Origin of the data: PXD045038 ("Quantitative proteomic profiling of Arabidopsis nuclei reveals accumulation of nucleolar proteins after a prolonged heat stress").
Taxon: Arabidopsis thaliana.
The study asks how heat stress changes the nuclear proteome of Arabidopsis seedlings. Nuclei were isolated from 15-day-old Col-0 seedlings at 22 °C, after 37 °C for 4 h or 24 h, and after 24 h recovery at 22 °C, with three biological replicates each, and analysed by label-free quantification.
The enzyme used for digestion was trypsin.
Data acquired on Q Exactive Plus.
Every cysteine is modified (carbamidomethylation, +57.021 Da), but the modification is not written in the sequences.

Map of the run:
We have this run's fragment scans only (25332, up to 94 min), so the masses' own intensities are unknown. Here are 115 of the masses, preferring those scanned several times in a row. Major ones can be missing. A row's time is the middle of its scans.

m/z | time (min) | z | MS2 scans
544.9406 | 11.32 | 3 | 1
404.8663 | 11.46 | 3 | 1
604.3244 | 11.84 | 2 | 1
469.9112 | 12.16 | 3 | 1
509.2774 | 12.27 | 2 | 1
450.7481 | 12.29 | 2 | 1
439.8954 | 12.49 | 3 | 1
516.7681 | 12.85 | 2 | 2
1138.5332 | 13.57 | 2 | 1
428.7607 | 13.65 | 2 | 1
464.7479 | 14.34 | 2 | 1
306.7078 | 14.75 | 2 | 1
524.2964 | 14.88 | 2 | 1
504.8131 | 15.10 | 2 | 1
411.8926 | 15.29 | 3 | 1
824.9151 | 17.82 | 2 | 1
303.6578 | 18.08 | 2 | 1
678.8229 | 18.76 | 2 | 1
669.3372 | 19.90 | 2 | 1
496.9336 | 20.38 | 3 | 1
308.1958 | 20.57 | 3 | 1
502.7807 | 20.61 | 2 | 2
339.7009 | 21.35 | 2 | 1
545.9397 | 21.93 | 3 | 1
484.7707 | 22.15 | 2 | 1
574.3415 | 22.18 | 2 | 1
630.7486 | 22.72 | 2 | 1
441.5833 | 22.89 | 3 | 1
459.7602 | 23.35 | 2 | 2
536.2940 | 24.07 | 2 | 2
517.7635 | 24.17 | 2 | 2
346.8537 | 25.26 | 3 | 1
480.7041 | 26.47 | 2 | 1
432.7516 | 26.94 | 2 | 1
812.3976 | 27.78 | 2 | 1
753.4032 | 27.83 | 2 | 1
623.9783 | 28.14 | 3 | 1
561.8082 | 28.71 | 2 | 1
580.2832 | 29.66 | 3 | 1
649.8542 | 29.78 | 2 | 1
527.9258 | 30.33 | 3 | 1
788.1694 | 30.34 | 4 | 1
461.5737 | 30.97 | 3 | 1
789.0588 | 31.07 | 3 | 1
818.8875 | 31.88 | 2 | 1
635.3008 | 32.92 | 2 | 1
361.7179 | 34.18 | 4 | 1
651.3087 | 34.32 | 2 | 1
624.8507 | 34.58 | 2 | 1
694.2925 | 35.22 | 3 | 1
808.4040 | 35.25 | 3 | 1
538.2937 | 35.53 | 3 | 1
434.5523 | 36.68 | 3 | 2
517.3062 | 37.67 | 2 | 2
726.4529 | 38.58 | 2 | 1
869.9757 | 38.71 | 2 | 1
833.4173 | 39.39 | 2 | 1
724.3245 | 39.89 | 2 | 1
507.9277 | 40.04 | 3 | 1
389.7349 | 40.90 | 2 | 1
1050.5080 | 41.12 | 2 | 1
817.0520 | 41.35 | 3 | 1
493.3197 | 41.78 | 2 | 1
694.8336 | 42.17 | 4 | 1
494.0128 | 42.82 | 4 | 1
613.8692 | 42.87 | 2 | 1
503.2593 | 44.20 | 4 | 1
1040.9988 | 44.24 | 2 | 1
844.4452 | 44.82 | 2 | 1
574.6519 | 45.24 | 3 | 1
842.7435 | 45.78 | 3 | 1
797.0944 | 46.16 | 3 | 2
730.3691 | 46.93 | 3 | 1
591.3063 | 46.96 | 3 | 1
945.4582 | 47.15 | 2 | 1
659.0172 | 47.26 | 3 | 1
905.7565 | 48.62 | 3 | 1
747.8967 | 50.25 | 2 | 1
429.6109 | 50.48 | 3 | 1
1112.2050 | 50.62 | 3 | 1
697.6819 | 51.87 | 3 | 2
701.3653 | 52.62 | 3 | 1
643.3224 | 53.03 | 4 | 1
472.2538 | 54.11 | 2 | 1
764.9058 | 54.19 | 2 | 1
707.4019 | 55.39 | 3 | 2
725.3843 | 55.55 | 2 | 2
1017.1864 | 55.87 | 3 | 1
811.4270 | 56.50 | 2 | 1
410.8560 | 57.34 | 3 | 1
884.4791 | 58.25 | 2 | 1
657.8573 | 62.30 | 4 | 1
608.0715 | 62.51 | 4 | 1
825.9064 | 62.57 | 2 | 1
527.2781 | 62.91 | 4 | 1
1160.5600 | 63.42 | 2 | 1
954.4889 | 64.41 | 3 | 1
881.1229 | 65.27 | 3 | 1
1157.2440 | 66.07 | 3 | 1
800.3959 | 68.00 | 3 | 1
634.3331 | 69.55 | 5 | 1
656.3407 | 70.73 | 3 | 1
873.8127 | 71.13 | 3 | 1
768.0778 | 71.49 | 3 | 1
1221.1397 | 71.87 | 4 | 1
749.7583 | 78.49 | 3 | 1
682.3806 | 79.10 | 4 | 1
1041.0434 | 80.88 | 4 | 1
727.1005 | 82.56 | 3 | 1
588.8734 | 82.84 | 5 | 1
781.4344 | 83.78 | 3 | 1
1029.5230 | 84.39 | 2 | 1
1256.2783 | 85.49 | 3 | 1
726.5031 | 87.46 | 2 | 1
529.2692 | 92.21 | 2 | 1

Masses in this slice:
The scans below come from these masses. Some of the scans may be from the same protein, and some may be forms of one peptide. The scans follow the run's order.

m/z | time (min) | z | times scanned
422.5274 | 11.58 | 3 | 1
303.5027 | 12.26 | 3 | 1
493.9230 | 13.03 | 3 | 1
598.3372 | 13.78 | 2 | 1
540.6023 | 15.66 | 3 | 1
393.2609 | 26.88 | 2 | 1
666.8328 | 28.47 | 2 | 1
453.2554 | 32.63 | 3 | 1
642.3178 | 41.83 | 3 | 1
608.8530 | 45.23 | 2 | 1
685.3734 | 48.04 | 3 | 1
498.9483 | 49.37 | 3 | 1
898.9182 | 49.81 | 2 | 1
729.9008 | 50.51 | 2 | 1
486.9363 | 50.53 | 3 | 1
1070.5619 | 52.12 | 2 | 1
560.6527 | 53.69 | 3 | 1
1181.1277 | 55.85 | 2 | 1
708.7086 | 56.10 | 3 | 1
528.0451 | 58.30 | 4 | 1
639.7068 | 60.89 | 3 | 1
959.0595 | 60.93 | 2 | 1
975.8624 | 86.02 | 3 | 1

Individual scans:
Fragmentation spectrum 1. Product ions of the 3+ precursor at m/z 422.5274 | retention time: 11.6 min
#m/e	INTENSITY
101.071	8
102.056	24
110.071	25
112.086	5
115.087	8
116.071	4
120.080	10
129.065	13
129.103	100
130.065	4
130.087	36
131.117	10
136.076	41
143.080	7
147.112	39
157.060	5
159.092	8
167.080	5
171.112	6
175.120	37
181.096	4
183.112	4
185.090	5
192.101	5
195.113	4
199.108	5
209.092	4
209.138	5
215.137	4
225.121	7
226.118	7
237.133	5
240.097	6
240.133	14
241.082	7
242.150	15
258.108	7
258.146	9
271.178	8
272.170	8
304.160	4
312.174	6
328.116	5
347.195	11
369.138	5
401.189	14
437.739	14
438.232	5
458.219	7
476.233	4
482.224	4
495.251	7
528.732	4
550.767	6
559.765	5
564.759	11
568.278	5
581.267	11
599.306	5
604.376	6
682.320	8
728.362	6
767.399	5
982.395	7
Fragment matches: y1-H2O = 129.103 | y1 = 147.112 | y1-NH3 = 130.087 | Imm-E = 102.056 | y7++ = 437.739 | y3 = 347.195 | y2-H2O = 258.146 | y8++ = 495.251 | y4-H2O = 458.219 | y9-H2O++ = 550.767 | Imm-R-NH3 = 112.086 | b3-CH4SO = 328.116 | y9++ = 559.765 | y4 = 476.233
Proposed sequence: M(ox)EDERIEAEK
Assignment confidence: 99%

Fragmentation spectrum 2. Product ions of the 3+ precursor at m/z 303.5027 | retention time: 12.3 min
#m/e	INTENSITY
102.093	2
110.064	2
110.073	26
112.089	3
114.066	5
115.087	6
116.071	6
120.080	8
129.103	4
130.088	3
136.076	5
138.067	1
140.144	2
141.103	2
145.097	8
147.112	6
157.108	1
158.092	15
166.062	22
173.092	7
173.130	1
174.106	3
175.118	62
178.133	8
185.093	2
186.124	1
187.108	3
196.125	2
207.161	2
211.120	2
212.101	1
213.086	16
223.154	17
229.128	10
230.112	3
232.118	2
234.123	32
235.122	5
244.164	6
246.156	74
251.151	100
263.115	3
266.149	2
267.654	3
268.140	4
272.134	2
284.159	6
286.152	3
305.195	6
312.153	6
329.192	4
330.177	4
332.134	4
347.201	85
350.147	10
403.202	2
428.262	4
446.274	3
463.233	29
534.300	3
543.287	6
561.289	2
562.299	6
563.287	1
Fragment matches: b2 = 251.151 | y3 = 347.201 | y2 = 246.156 | y1 = 175.118 | b4 = 463.233 | Imm-H = 110.073 | a2 = 223.154 | PD internal = 213.086 | y1-NH3 = 158.092 | y2-NH3 = 229.128 | HPD internal = 350.147 | TA-CO internal = 145.097 | TA internal = 173.092 | b5 = 562.299 | y5-H2O = 543.287 | PDV internal = 312.153 | y4-H2O = 428.262 | y3-NH3 = 330.177 | y3-H2O = 329.192 | y4 = 446.274 | y3++ = 174.106 | a5 = 534.300 | PD-CO internal = 185.093 | b4++ = 232.118 | y5 = 561.289 | y1-H2O = 157.108
Proposed sequence: LHPDVTAR
Assignment confidence: 99%

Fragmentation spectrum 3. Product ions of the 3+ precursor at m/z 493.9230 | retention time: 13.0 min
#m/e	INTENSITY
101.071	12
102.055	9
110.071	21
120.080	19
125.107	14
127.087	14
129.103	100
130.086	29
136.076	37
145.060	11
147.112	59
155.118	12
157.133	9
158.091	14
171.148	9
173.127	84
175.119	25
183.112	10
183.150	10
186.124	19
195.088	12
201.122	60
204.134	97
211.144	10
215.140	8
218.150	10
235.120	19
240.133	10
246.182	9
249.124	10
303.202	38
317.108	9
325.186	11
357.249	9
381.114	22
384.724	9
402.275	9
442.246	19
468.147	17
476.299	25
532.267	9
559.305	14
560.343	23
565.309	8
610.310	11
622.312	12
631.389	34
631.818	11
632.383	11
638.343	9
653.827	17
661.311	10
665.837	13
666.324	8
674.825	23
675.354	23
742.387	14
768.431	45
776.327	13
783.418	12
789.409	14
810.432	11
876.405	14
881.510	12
Fragment matches: nothing assigned
Proposed sequence: unidentified

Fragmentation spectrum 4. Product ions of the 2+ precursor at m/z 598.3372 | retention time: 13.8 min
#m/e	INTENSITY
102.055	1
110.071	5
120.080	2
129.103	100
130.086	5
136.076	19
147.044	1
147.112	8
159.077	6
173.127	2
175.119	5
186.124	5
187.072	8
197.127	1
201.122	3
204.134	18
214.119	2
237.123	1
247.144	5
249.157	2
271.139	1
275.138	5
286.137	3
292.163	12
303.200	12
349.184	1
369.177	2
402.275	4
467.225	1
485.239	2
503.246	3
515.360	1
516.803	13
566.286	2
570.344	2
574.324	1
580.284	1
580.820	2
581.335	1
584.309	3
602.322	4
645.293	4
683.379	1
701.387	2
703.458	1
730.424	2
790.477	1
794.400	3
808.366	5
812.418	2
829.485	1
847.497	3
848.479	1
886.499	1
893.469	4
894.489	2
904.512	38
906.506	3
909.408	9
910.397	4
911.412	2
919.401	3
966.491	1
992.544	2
Fragment matches: y1-H2O = 129.103 | y10 = 904.512 | Imm-Y = 136.076 | y2 = 204.134 | y11++ = 516.803 | y3 = 303.200 | b2 = 292.163 | y1 = 147.112 | y1-NH3 = 130.086 | b2-NH3 = 275.138 | y2-H2O = 186.124 | b9 = 893.469 | y4 = 402.275 | b8 = 794.400 | y9 = 847.497 | b10 = 992.544 | b3 = 349.184 | y5 = 515.360 | y8 = 790.477 | b6 = 580.284 | y10-H2O = 886.499 | y9-H2O = 829.485
Proposed sequence: YKGGSSTLVVGK
Assignment confidence: 99%

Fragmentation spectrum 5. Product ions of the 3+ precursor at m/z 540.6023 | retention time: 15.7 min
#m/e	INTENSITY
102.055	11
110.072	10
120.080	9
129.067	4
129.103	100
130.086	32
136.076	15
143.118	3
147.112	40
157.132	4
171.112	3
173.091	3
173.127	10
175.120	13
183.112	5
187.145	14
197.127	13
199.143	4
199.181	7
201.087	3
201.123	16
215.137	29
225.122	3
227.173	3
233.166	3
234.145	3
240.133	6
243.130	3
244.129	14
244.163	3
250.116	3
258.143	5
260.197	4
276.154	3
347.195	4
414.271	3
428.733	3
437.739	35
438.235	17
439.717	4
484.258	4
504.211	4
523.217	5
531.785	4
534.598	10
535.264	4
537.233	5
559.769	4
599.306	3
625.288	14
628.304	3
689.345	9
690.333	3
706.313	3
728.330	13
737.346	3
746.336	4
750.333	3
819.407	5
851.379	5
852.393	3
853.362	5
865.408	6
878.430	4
Relative to scan 1, the neutral mass is about 354.22 Da heavier. Shared peaks include scan 1's y1, y3, y7++ and y9++.
Fragment matches: y1-H2O = 129.103 | y1 = 147.112 | y7++ = 437.739 | y1-NH3 = 130.086 | a2 = 215.137 | y10++ = 625.288 | b6-H2O = 728.330 | a1 = 102.055 | precursor-H2O+++ = 534.598 | y11++ = 689.345 | y2-H2O = 258.143 | y9++ = 559.769 | KMED internal = 504.211 | b4-H2O = 484.258 | y3 = 347.195 | b6 = 746.336 | y2 = 276.154 | b2 = 243.130 | b12++ = 737.346 | y7-H2O++ = 428.733 | b10-H2O++ = 628.304 | b2-H2O = 225.122
Proposed sequence: ELKMEDERIEAEK
Assignment confidence: 99%

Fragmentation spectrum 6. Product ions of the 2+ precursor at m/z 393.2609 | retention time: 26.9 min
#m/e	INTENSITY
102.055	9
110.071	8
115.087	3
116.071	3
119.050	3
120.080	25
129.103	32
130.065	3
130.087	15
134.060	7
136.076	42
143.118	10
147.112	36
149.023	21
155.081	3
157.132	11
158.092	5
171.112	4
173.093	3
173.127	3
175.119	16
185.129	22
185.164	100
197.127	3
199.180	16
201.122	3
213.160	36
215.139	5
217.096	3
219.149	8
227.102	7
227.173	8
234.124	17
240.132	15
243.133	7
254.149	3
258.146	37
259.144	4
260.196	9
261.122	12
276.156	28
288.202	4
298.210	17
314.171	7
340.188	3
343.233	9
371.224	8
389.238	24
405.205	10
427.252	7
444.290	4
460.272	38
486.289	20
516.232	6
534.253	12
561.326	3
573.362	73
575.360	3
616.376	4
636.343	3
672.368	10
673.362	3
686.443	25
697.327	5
Fragment matches: a2 = 185.164 | y5 = 573.362 | y4 = 460.272 | y2-H2O = 258.146 | y1 = 147.112 | b2 = 213.160 | y1-H2O = 129.103 | y2 = 276.156 | y6 = 686.443 | y3 = 389.238 | IA internal = 185.129 | LIA internal = 298.210 | LI-CO internal = 199.180 | y1-NH3 = 130.087 | IA-CO internal = 157.132 | Imm-E = 102.055 | y3-H2O = 371.224 | LI internal = 227.173 | IAIE internal = 427.252 | AIE internal = 314.171 | IE internal = 243.133 | IE-CO internal = 215.139
Proposed sequence: VLIAIEK
Assignment confidence: 98%

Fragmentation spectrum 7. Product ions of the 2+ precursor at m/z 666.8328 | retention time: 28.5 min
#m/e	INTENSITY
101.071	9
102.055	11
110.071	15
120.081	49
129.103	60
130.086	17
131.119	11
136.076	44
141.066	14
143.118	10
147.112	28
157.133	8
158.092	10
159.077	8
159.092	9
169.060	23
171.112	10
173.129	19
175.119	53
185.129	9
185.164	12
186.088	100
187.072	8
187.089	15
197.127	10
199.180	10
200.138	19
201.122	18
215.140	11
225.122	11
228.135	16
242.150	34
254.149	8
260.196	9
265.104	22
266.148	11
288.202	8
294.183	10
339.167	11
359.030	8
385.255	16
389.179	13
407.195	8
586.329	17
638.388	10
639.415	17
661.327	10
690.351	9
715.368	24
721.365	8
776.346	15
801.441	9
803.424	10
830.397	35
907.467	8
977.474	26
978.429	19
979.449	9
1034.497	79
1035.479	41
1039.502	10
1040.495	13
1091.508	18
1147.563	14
Fragment matches: b2 = 186.088 | y9 = 1034.497 | y1 = 175.119 | Imm-F = 120.081 | y7 = 830.397 | y8 = 977.474 | y6 = 715.368 | b2-NH3 = 169.060 | y5 = 586.329 | y3 = 385.255 | b2 iso1 = 187.089 | y10 = 1147.563 | Imm-E = 102.055 | b4-NH3 = 339.167 | a2 = 158.092 | y2 = 288.202 | y7-NH3++ = 407.195
Proposed sequence: ANIGFDESNPIR
Assignment confidence: 99%

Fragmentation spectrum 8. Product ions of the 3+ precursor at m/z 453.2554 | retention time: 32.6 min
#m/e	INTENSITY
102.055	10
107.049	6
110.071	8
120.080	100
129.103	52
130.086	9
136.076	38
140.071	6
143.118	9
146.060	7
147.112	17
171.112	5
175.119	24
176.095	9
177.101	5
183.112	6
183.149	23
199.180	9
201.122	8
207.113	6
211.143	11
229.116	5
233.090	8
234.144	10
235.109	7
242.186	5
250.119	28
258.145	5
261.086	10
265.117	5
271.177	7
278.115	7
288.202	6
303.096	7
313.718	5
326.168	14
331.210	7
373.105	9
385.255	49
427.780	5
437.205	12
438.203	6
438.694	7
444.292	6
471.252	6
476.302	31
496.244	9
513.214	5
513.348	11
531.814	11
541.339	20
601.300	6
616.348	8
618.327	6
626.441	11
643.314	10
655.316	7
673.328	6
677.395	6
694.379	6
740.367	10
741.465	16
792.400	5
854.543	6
Fragment matches: y3 = 385.255 | Imm-Y = 136.076 | y8++ = 476.302 | a2 = 250.119 | y1 = 175.119 | y6 = 741.465 | PLD internal = 326.168 | y9-H2O++ = 531.814 | y5 = 626.441 | y4 = 513.348 | b2-NH3 = 261.086 | Imm-E = 102.055 | b2 = 278.115 | y2-NH3 = 271.177 | y2 = 288.202 | y7 = 854.543 | y5++ = 313.718 | y7++ = 427.780
Proposed sequence: NYEPLDLKPLR
Assignment confidence: 99%

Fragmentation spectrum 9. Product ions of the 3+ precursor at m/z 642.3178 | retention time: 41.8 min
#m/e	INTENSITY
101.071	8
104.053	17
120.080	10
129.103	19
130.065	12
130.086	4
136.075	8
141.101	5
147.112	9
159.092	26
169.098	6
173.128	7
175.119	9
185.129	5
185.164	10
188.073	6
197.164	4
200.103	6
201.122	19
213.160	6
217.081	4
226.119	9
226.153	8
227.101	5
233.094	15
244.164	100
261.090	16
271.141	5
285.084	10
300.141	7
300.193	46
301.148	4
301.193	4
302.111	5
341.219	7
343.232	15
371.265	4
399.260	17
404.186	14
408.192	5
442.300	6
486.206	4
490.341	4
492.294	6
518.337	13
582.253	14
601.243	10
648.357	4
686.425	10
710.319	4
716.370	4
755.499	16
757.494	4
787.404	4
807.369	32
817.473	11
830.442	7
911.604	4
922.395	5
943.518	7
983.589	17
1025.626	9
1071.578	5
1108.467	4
Fragment matches: y7 = 807.369 | Imm-W = 159.092 | y1-H2O = 129.103 | Imm-M = 104.053 | y5 = 582.253 | y7++ = 404.186 | b4 = 518.337 | b7 = 817.473 | b6 = 686.425 | PAMWD internal = 601.243 | y1 = 147.112 | Imm-Y = 136.075 | Imm-Q = 101.071 | PAM internal = 300.141 | y8 = 922.395 | y3 = 408.192 | y1-NH3 = 130.086 | a4 = 490.341 | y6 = 710.319 | y9 = 1108.467
Proposed sequence: KYLLPAMWDPQSSTCK
Assignment confidence: 99%

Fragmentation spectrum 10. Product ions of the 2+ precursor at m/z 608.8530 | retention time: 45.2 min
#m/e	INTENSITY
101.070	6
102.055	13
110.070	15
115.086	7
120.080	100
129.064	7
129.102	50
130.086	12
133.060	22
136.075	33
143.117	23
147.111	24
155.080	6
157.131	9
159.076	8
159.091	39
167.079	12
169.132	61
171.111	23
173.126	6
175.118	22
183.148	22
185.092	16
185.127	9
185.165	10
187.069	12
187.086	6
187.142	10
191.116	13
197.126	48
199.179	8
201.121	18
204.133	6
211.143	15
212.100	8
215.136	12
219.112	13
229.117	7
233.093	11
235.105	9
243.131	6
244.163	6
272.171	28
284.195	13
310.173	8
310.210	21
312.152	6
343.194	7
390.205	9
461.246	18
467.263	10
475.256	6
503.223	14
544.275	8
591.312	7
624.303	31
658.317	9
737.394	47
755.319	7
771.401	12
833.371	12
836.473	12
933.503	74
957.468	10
Fragment matches: y9 = 933.503 | y7 = 737.394 | Imm-Y = 136.075 | y6 = 624.303 | a2 = 143.117 | b2 = 171.111 | y1 = 175.118 | IPV internal = 310.210 | y5 = 461.246 | b3 = 284.195 | y8 = 836.473 | y9++ = 467.263 | y4 = 390.205
Proposed sequence: GLIPVLYAGSAR
Assignment confidence: 99%

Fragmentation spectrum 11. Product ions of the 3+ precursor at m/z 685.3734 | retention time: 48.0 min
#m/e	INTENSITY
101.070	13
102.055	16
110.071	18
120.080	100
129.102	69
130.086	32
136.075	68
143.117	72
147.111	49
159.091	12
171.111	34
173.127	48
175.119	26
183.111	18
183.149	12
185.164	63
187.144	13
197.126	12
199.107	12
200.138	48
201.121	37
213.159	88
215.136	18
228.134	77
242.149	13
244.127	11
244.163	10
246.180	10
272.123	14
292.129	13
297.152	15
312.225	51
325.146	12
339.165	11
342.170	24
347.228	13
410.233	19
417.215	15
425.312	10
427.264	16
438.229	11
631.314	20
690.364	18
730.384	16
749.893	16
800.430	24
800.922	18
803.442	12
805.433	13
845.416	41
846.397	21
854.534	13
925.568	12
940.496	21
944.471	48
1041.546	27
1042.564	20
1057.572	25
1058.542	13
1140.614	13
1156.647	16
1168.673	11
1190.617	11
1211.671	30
Fragment matches: b3 = 228.134 | y1-H2O = 129.102 | y1 = 147.111 | a3 = 200.138 | y1-NH3 = 130.086 | y11 = 1211.671 | y9 = 1041.546 | b4 = 342.170 | y15++ = 800.430 | y8 = 940.496 | y6 = 690.364 | Imm-H = 110.071 | y14++ = 749.893 | y10 = 1140.614 | y3 = 347.228 | b4-NH3 = 325.146 | y7 = 803.442 | b5-NH3 = 438.229 | y2 = 246.180
Proposed sequence: GGINLTSTVAVTHLDLDTVK
Assignment confidence: 99%

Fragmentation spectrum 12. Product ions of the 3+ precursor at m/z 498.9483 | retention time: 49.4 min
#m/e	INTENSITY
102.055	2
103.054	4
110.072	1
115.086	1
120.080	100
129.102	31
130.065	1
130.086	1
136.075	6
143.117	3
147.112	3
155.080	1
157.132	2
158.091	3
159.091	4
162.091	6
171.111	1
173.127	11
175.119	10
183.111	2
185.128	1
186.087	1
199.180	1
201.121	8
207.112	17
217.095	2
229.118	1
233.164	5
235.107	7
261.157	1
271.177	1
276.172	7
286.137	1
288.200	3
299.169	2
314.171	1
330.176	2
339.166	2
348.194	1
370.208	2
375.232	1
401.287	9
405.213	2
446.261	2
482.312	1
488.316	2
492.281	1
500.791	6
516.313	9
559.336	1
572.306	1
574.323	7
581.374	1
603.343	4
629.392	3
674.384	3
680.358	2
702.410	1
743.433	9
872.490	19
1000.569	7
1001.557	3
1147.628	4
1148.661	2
Fragment matches: Imm-F = 120.080 | y7 = 872.490 | a2 = 207.112 | SI-CO internal = 173.127 | y1 = 175.119 | y4 = 516.313 | y3 = 401.287 | y6 = 743.433 | SI internal = 201.121 | b2 = 235.107 | y8 = 1000.569 | y9++ = 574.323 | FK internal = 276.172 | y8++ = 500.791 | IF-CO internal = 233.164 | y9 = 1147.628 | y11++ = 674.384 | y2 = 288.200 | y5 = 629.392 | y1-NH3 = 158.091 | b3-H2O = 330.176 | Imm-E = 102.055 | SI-H2O internal = 183.111 | FKE internal = 405.213 | b2-H2O = 217.095 | LD internal = 229.118 | b3 = 348.194 | IF internal = 261.157 | y2-NH3 = 271.177 | y8-NH3++ = 492.281
Proposed sequence: FSIFKENLDLIR
Assignment confidence: 99%

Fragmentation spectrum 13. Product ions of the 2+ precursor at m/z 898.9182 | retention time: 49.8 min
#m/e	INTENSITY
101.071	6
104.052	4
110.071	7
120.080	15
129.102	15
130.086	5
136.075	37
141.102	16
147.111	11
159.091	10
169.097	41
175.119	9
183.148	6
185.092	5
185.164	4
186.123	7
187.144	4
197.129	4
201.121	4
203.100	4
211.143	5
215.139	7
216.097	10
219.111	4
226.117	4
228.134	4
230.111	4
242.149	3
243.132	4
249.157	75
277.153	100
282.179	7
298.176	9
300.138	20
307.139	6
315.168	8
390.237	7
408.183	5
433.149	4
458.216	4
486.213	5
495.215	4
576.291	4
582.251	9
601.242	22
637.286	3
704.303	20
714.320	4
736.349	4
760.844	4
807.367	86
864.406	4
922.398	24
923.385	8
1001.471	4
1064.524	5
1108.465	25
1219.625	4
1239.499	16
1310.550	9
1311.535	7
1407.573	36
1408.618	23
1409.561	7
Relative to scan 9, the neutral mass is about 128.11 Da lighter. Recurring here: that scan's y1, y3, y5, y7, y8 and y9. Shifted by that mass: scan 9's b4 to 390.237 (b3 here).
Fragment matches: b2 = 277.153 | y7 = 807.367 | a2 = 249.157 | PA internal = 169.097 | Imm-Y = 136.075 | y12 = 1407.573 | y9 = 1108.465 | y8 = 922.398 | PAMWD internal = 601.242 | y12++ = 704.303 | PAM internal = 300.138 | PA-CO internal = 141.102 | y10 = 1239.499 | y1-H2O = 129.102 | y1 = 147.111 | QS internal = 216.097 | Imm-W = 159.091 | y11 = 1310.550 | y5 = 582.251 | b3 = 390.237 | LPA internal = 282.179 | y2 = 307.139 | LP-CO internal = 183.148 | Imm-Q = 101.071 | LP internal = 211.143 | y1-NH3 = 130.086 | PAMW internal = 486.213 | y3 = 408.183 | y13++ = 760.844 | y4 = 495.215 | MWD internal = 433.149 | PQ internal = 226.117 | Imm-M = 104.052
Proposed sequence: YLLPAMWDPQSSTCK
Assignment confidence: 99%

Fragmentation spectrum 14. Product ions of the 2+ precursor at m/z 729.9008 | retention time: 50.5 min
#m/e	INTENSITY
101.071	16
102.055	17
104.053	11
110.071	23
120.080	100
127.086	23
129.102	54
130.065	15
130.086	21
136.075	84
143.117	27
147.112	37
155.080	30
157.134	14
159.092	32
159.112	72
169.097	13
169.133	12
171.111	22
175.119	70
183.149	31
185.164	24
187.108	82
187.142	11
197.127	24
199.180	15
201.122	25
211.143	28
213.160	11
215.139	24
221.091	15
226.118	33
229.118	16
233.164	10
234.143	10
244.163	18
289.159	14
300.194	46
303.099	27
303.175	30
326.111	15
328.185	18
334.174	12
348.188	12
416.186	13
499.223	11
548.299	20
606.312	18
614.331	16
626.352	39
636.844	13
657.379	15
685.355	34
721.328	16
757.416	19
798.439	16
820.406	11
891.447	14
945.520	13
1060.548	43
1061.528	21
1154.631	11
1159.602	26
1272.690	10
Fragment matches: Imm-F = 120.080 | b2 = 187.108 | a2 = 159.112 | y1-H2O = 129.102 | b3 = 300.194 | y9 = 1060.548 | y1 = 147.112 | y6 = 685.355 | y10 = 1159.602 | Imm-H = 110.071 | y1-NH3 = 130.086 | y5 = 548.299 | IVD internal = 328.185 | y7 = 798.439 | b2-H2O = 169.097 | y8 = 945.520 | y11++ = 636.844 | y6-H2O++ = 334.174 | y3 = 348.188 | y2 = 234.143 | y11 = 1272.690
Proposed sequence: SVIVDFIHSLNSK
Assignment confidence: 99%

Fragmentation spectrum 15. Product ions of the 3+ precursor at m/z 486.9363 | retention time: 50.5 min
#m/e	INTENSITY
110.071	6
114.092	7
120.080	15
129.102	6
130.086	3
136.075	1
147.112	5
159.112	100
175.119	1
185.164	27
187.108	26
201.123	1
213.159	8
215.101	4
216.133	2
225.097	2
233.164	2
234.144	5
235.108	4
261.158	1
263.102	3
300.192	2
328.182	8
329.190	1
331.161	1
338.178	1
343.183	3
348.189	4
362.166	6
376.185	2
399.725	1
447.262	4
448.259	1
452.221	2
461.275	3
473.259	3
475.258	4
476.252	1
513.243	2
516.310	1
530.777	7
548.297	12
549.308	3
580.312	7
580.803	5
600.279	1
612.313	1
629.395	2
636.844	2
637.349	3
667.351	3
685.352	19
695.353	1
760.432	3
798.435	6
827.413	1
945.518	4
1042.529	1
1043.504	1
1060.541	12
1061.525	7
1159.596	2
Same neutral mass as scan 14, in a different charge state and at about the same time. Recurring here: scan 14's y3, y5, y6, y7, y8, y9, y10 and y11++.
Fragment matches: a2 = 159.112 | VI-CO internal = 185.164 | b2 = 187.108 | y6 = 685.352 | Imm-F = 120.080 | y9 = 1060.541 | y5 = 548.297 | IVD internal = 328.182 | VI internal = 213.159 | y10++ = 580.312 | y9++ = 530.777 | y1-H2O = 129.102 | Imm-H = 110.071 | y7 = 798.435 | y2 = 234.144 | y1 = 147.112 | VD internal = 215.101 | y8 = 945.518 | DF-CO internal = 235.108 | y3 = 348.189 | DF internal = 263.102 | y4 = 461.275 | y1-NH3 = 130.086 | y6-H2O = 667.351 | y8++ = 473.259 | y11++ iso1 = 637.349 | y6++ = 343.183 | FI-CO internal = 233.164 | y11++ = 636.844 | b3 = 300.192 | DFIH internal = 513.243 | y2-H2O = 216.133 | y10 = 1159.596 | HS internal = 225.097 | HSLN internal = 452.221 | DFI internal = 376.185 | SL internal = 201.123 | y3-NH3 = 331.161 | y9-NH3 = 1043.504 | y9-H2O = 1042.529 | IHS internal = 338.178 | y7++ = 399.725 | FI internal = 261.158
Proposed sequence: SVIVDFIHSLNSK
Assignment confidence: 99%

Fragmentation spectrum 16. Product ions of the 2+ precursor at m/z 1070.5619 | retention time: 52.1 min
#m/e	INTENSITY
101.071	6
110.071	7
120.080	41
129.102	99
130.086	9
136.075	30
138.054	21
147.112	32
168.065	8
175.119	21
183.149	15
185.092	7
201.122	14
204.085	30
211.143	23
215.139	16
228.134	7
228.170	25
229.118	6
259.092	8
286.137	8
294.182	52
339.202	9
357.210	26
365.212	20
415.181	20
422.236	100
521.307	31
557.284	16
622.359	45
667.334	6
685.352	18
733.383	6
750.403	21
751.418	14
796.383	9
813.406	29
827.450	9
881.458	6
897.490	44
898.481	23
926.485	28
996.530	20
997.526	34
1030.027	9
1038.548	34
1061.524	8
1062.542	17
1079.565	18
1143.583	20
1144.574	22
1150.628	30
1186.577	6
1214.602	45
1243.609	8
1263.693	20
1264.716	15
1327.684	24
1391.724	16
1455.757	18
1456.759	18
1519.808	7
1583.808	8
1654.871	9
Fragment matches: y4 = 422.236 | y1-H2O = 129.102 | y2 = 294.182 | y6 = 622.359 | y11 = 1214.602 | y8 = 897.490 | Imm-F = 120.080 | b9 = 997.526 | precursor-CH4SO++ = 1038.548 | y1 = 147.112 | y5 = 521.307 | b7 = 813.406 | b8 = 926.485 | b3 = 357.210 | b2 = 228.170 | y12 = 1327.684 | b2-NH3 = 211.143 | b10 = 1144.574 | y7 = 750.403 | y9 = 996.530 | y3 = 365.212 | y10 = 1143.583 | b6 = 685.352 | y13 = 1455.757 | y13 iso1 = 1456.759 | b5 = 557.284 | TV internal = 201.122 | y1-NH3 = 130.086 | y15 = 1654.871 | b3-H2O = 339.202 | b7-NH3 = 796.383 | b11 = 1243.609 | EE internal = 259.092 | y14 = 1583.808 | VGA internal = 228.134 | b6-H2O = 667.334 | y7-NH3 = 733.383 | Imm-Q = 101.071
Proposed sequence: VKEEAQQLAM(ox)VFQTVGAFK
Assignment confidence: 99%

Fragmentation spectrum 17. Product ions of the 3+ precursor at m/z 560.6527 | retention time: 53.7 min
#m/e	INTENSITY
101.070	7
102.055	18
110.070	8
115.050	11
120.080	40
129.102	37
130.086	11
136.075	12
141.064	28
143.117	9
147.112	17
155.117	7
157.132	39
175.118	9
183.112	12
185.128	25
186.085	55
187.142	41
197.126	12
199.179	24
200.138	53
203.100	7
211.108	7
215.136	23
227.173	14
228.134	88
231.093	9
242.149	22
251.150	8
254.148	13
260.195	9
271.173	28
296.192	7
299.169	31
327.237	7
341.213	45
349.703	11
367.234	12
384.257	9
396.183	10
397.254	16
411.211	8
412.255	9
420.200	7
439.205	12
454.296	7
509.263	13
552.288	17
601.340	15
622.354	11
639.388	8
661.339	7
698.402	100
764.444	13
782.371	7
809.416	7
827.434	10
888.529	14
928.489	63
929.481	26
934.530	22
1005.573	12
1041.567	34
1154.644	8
Fragment matches: y6 = 698.402 | y8 = 928.489 | b3 = 186.085 | Imm-F = 120.080 | y1-H2O = 129.102 | y9 = 1041.567 | b4 = 299.169 | a4 = 271.173 | GAL internal = 242.149 | Imm-E = 102.055 | PGFHL internal = 552.288 | y1 = 147.112 | y3 = 397.254 | y5 = 601.340 | b6-NH3 = 509.263 | PGFH internal = 439.205 | b2 = 115.050 | y1-NH3 = 130.086 | b7-NH3 = 622.354 | y6++ = 349.703 | y7 = 827.434 | b5 = 412.255 | a5 = 384.257 | y2 = 260.195 | Imm-H = 110.070 | y10 = 1154.644 | b7 = 639.388 | y7-H2O = 809.416
Proposed sequence: GGALLNIITEPGFHLK
Assignment confidence: 99%

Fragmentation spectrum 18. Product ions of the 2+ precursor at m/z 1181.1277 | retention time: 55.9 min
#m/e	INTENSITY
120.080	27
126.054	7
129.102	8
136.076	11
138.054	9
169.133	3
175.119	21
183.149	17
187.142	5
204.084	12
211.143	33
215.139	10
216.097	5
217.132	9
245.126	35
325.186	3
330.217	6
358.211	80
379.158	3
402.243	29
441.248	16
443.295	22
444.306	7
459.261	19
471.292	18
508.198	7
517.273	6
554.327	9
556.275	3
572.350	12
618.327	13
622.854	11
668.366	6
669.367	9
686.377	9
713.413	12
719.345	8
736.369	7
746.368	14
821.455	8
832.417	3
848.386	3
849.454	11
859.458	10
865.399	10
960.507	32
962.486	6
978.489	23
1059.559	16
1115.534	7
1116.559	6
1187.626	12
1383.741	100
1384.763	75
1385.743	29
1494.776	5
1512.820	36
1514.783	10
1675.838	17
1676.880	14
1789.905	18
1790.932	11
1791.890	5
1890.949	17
Fragment matches: y12 = 1383.741 | b3 = 358.211 | y13 = 1512.820 | PF internal = 245.126 | b2 = 211.143 | y8 = 960.507 | y3 = 402.243 | Imm-F = 120.080 | b8 = 978.489 | y1 = 175.119 | PFIT internal = 459.261 | b4 = 471.292 | y15 = 1789.905 | y14 = 1675.838 | a2 = 183.149 | y16 = 1890.949 | y9 = 1059.559 | y6 = 746.368 | y5 = 618.327 | b5 = 572.350 | y10 = 1187.626 | b7 = 849.454 | Imm-Y = 136.076 | y7 = 859.458 | IT internal = 215.139 | b6 = 686.377 | b6-NH3 = 669.367 | PF-CO internal = 217.132 | b5-H2O = 554.327 | a7 = 821.455 | TNYE internal = 508.198 | a3 = 330.217 | y4 = 517.273 | b6-H2O = 668.366 | y13-H2O = 1494.776 | TN internal = 216.097 | IT-CO internal = 187.142 | TNY internal = 379.158 | b7-NH3 = 832.417 | PVQ internal = 325.186
Proposed sequence: LPFITNYEPVQVTLQTDQVR
Assignment confidence: 99%

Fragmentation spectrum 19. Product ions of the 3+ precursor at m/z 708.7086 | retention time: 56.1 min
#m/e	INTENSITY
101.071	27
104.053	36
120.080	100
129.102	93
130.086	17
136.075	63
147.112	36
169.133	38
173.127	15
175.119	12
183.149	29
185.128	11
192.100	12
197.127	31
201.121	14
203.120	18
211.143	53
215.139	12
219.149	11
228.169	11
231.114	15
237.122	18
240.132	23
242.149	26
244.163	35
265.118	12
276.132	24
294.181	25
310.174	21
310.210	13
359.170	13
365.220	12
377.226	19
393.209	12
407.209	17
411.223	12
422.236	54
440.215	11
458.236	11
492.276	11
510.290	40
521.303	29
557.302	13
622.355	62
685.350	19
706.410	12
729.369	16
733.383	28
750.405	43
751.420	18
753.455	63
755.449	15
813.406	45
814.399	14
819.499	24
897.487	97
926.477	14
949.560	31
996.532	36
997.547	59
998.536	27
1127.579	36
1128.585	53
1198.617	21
Relative to scan 16, this peptide measures about 16.01 Da lighter. Recurring here: that scan's y2, y3, y4, y5, y6, y7, y8 and y9. Moved by the same mass: scan 16's b10 to 1128.585, y10 to 1127.579, y11 to 1198.617.
Fragment matches: Imm-F = 120.080 | y8 = 897.487 | y1-H2O = 129.102 | y6 = 622.355 | b9 = 997.547 | y4 = 422.236 | b2-NH3 = 211.143 | b10 = 1128.585 | b7 = 813.406 | y7 = 750.405 | y10 = 1127.579 | Imm-M = 104.053 | y9 = 996.532 | y1 = 147.112 | y5 = 521.303 | y7-NH3 = 733.383 | Imm-Q = 101.071 | QL internal = 242.149 | y2 = 294.181 | FQ internal = 276.132 | y11 = 1198.617 | b6 = 685.350 | MV-CO internal = 203.120 | y1-NH3 = 130.086 | b7++ = 407.209 | TV-CO internal = 173.127 | MV internal = 231.114 | b8 = 926.477 | TV internal = 201.121 | b5 = 557.302 | y3 = 365.220 | b2 = 228.169 | LA internal = 185.128
Proposed sequence: VKEEAQQLAMVFQTVGAFK
Assignment confidence: 99%

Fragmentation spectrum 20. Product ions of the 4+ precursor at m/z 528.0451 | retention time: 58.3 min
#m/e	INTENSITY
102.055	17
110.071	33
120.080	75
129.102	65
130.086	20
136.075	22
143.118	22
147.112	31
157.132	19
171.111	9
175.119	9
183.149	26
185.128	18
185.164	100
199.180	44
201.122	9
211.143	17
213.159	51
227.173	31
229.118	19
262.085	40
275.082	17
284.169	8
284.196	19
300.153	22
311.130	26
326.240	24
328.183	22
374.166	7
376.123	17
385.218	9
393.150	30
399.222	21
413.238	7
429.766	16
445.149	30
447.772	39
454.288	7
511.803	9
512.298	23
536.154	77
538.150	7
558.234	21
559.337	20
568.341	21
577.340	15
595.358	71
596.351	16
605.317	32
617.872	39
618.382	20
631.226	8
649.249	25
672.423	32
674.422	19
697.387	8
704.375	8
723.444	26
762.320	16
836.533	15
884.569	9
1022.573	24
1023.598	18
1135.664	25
Fragment matches: b4 = 536.154 | y5 = 595.358 | y1-H2O = 129.102 | b2 = 262.085 | y11++ = 617.872 | Imm-H = 110.071 | y1 = 147.112 | y6 = 723.444 | y10 = 1135.664 | b5 = 649.249 | y9 = 1022.573 | LIV internal = 326.240 | VLD internal = 328.183 | LDA internal = 300.153 | y10++ = 568.341 | VLDA internal = 399.222 | y10-H2O++ = 559.337 | y1-NH3 = 130.086 | y12++ = 674.422 | b3 = 376.123 | b6 = 762.320 | y5-H2O = 577.340 | y7 = 836.533 | y9++ = 511.803 | y3 = 385.218 | b5-H2O = 631.226 | y2 = 284.169 | y8++ = 454.288 | LDAI internal = 413.238
Proposed sequence: TCNCILIVLDAIKPITHK
Assignment confidence: 99%

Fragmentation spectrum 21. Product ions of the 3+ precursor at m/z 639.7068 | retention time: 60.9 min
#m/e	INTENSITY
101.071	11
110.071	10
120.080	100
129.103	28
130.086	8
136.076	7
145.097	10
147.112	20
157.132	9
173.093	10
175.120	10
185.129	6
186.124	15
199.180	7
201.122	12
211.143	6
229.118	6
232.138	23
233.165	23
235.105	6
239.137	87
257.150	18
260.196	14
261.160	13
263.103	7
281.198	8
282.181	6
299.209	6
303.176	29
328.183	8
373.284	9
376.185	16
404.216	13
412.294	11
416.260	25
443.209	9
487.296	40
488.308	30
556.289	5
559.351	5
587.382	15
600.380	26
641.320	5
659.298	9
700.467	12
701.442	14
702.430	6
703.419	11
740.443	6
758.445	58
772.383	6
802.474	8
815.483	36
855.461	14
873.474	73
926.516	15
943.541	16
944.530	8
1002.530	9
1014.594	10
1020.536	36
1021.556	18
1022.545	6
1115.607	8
Fragment matches: Imm-F = 120.080 | y7 = 815.483 | y4 = 488.308 | y1-H2O = 129.103 | y1 = 147.112 | y8 = 943.541 | y5 = 587.382 | y8-NH3 = 926.516 | b2 = 186.124 | y2 = 260.196 | y6 = 700.467 | b4 = 412.294 | b7 = 703.419 | Imm-Q = 101.071 | y9 = 1014.594 | y3 = 373.284 | y1-NH3 = 130.086 | b8 = 802.474 | b3-H2O = 281.198 | b3 = 299.209 | b3-NH3 = 282.181 | b5 = 559.351
Proposed sequence: GKLIFGSVTAQDLVDIIK
Assignment confidence: 99%

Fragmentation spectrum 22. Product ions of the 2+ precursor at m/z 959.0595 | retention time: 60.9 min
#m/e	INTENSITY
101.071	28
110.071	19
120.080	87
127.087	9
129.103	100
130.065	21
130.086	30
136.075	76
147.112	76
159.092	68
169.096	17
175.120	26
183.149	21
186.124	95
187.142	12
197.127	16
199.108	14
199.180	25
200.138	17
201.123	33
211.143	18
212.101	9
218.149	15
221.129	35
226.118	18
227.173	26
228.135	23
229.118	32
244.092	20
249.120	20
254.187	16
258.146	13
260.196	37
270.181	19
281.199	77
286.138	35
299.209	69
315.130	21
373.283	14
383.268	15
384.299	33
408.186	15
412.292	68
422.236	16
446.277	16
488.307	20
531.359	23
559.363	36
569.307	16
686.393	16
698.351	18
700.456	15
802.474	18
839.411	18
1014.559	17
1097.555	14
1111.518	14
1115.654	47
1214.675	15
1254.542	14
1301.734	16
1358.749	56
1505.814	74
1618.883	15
The same neutral mass as scan 21, in a different charge state and at about the same time. Shared peaks include scan 21's b4, b5, b8, y1, y2, y3, y4 and y6.
Fragment matches: y1-H2O = 129.103 | b2 = 186.124 | Imm-F = 120.080 | b3-H2O = 281.199 | y1 = 147.112 | y14 = 1505.814 | b3 = 299.209 | b4 = 412.292 | y13 = 1358.749 | y2 = 260.196 | b5 = 559.363 | VT internal = 201.123 | a4 = 384.299 | DL internal = 229.118 | y1-NH3 = 130.086 | Imm-Q = 101.071 | LI internal = 227.173 | LI-CO internal = 199.180 | AQD internal = 315.130 | QD internal = 244.092 | y4 = 488.307 | b8 = 802.474 | b2-NH3 = 169.096 | b7-NH3 = 686.393 | y12 = 1301.734 | y15 = 1618.883 | y11 = 1214.675 | y6 = 700.456 | y3 = 373.283
Proposed sequence: GKLIFGSVTAQDLVDIIK
Assignment confidence: 99%

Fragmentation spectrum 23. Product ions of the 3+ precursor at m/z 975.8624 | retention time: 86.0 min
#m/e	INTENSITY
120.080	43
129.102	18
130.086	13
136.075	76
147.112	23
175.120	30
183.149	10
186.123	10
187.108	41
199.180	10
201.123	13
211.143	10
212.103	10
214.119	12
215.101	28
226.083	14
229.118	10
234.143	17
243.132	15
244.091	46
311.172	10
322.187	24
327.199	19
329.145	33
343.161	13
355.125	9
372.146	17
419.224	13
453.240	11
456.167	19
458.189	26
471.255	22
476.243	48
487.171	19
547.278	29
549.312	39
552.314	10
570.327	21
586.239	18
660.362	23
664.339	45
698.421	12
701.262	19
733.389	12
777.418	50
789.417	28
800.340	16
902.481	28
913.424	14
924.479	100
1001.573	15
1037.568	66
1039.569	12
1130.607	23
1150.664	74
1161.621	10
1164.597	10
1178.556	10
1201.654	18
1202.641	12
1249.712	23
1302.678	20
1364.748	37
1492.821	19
Fragment matches: Imm-Y = 136.075 | y20-H2O++ = 1037.568 | y5 = 476.243 | y6 = 547.278 | y9 = 902.481 | y8 = 789.417 | y11 = 1130.607 | y1 = 147.112 | y7 = 660.362 | b6 = 471.255 | b7 = 570.327 | y13 = 1302.678 | y12 = 1201.654 | a2 = 129.102 | y2 = 234.143 | y10 = 1001.573 | y4 = 419.224 | y1-NH3 = 130.086 | b8 = 733.389 | b6-H2O = 453.240 | b4-H2O = 311.172 | b7-H2O = 552.314
Proposed sequence: VGATAAVYTASILEYLTAEVLELAGNASK
Assignment confidence: 90%
Further peaks fit a co-eluting peptide: DVNEQDVLLFIDNIFR (2+), giving y1 = 175.120 | b2 = 215.101 | y2 = 322.187 | b3 = 329.145 | b4 = 458.189 | y4 = 549.312 | y5 = 664.339 | y6 = 777.418 | b7 = 800.340 | b8 = 913.424 | y9 = 1150.664 | y11 = 1364.748 | y12 = 1492.821

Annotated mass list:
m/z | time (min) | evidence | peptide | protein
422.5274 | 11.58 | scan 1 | M(ox)EDERIEAEK | RPL9
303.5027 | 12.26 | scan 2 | LHPDVTAR | RPL9
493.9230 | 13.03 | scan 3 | unknown | -
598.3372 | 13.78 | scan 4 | YKGGSSTLVVGK | EXL2
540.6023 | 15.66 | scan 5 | ELKMEDERIEAEK | RPL9
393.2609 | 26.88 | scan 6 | VLIAIEK | hypothetical protein (A0A654ERL1)
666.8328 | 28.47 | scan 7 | ANIGFDESNPIR | ALEU
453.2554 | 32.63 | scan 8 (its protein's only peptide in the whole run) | NYEPLDLKPLR | HSK (rests on one peptide)
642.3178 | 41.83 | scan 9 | KYLLPAMWDPQSSTCK | EXL2
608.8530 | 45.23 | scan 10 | GLIPVLYAGSAR | Pyruvate kinase (A0A178UH02)
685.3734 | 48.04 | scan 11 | GGINLTSTVAVTHLDLDTVK | DRG3
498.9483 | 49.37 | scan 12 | FSIFKENLDLIR | ALEU
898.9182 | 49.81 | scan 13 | YLLPAMWDPQSSTCK | EXL2
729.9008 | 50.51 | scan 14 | SVIVDFIHSLNSK | EXL2
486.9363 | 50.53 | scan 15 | SVIVDFIHSLNSK | EXL2
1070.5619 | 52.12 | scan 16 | VKEEAQQLAM(ox)VFQTVGAFK | RPL9
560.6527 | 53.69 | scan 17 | GGALLNIITEPGFHLK | hypothetical protein (A0A654ERL1)
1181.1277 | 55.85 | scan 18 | LPFITNYEPVQVTLQTDQVR | hypothetical protein (A0A654ERL1)
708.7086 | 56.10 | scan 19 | VKEEAQQLAMVFQTVGAFK | RPL9
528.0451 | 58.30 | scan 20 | TCNCILIVLDAIKPITHK | DRG3
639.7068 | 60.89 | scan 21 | GKLIFGSVTAQDLVDIIK | RPL9
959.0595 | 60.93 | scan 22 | GKLIFGSVTAQDLVDIIK | RPL9
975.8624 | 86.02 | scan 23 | VGATAAVYTASILEYLTAEVLELAGNASK | H2AV (or a close relative)

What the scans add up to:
- Scans 1, 2, 5, 16, 19, 21 and 22: 5 peptides of Large ribosomal subunit protein bL9c (RPL9, P25864). These scans cover residues 95-107, 110-128, 136-153 and 182-189 of its 197 residues.
- Scans 4, 9, 13, 14 and 15: 4 peptides of Protein EXORDIUM-like 2 (EXL2, Q9FE06). These scans cover residues 61-73, 94-105 and 287-302 of its 305 residues.
- Scans 6, 17 and 18: 3 peptides of hypothetical protein (AN1_LOCUS7394, A0A654ERL1). These scans cover residues 61-96 and 217-223 of its 356 residues.
- Scans 7 and 12: 2 peptides of Thiol protease aleurain (ALEU, Q8H166). These scans cover residues 22-33 and 80-91 of its 358 residues.
- Scans 11 and 20: 2 peptides of Developmentally-regulated G-protein 3 (DRG3, Q9SVA6). These scans cover residues 142-159 and 188-207 of its 369 residues.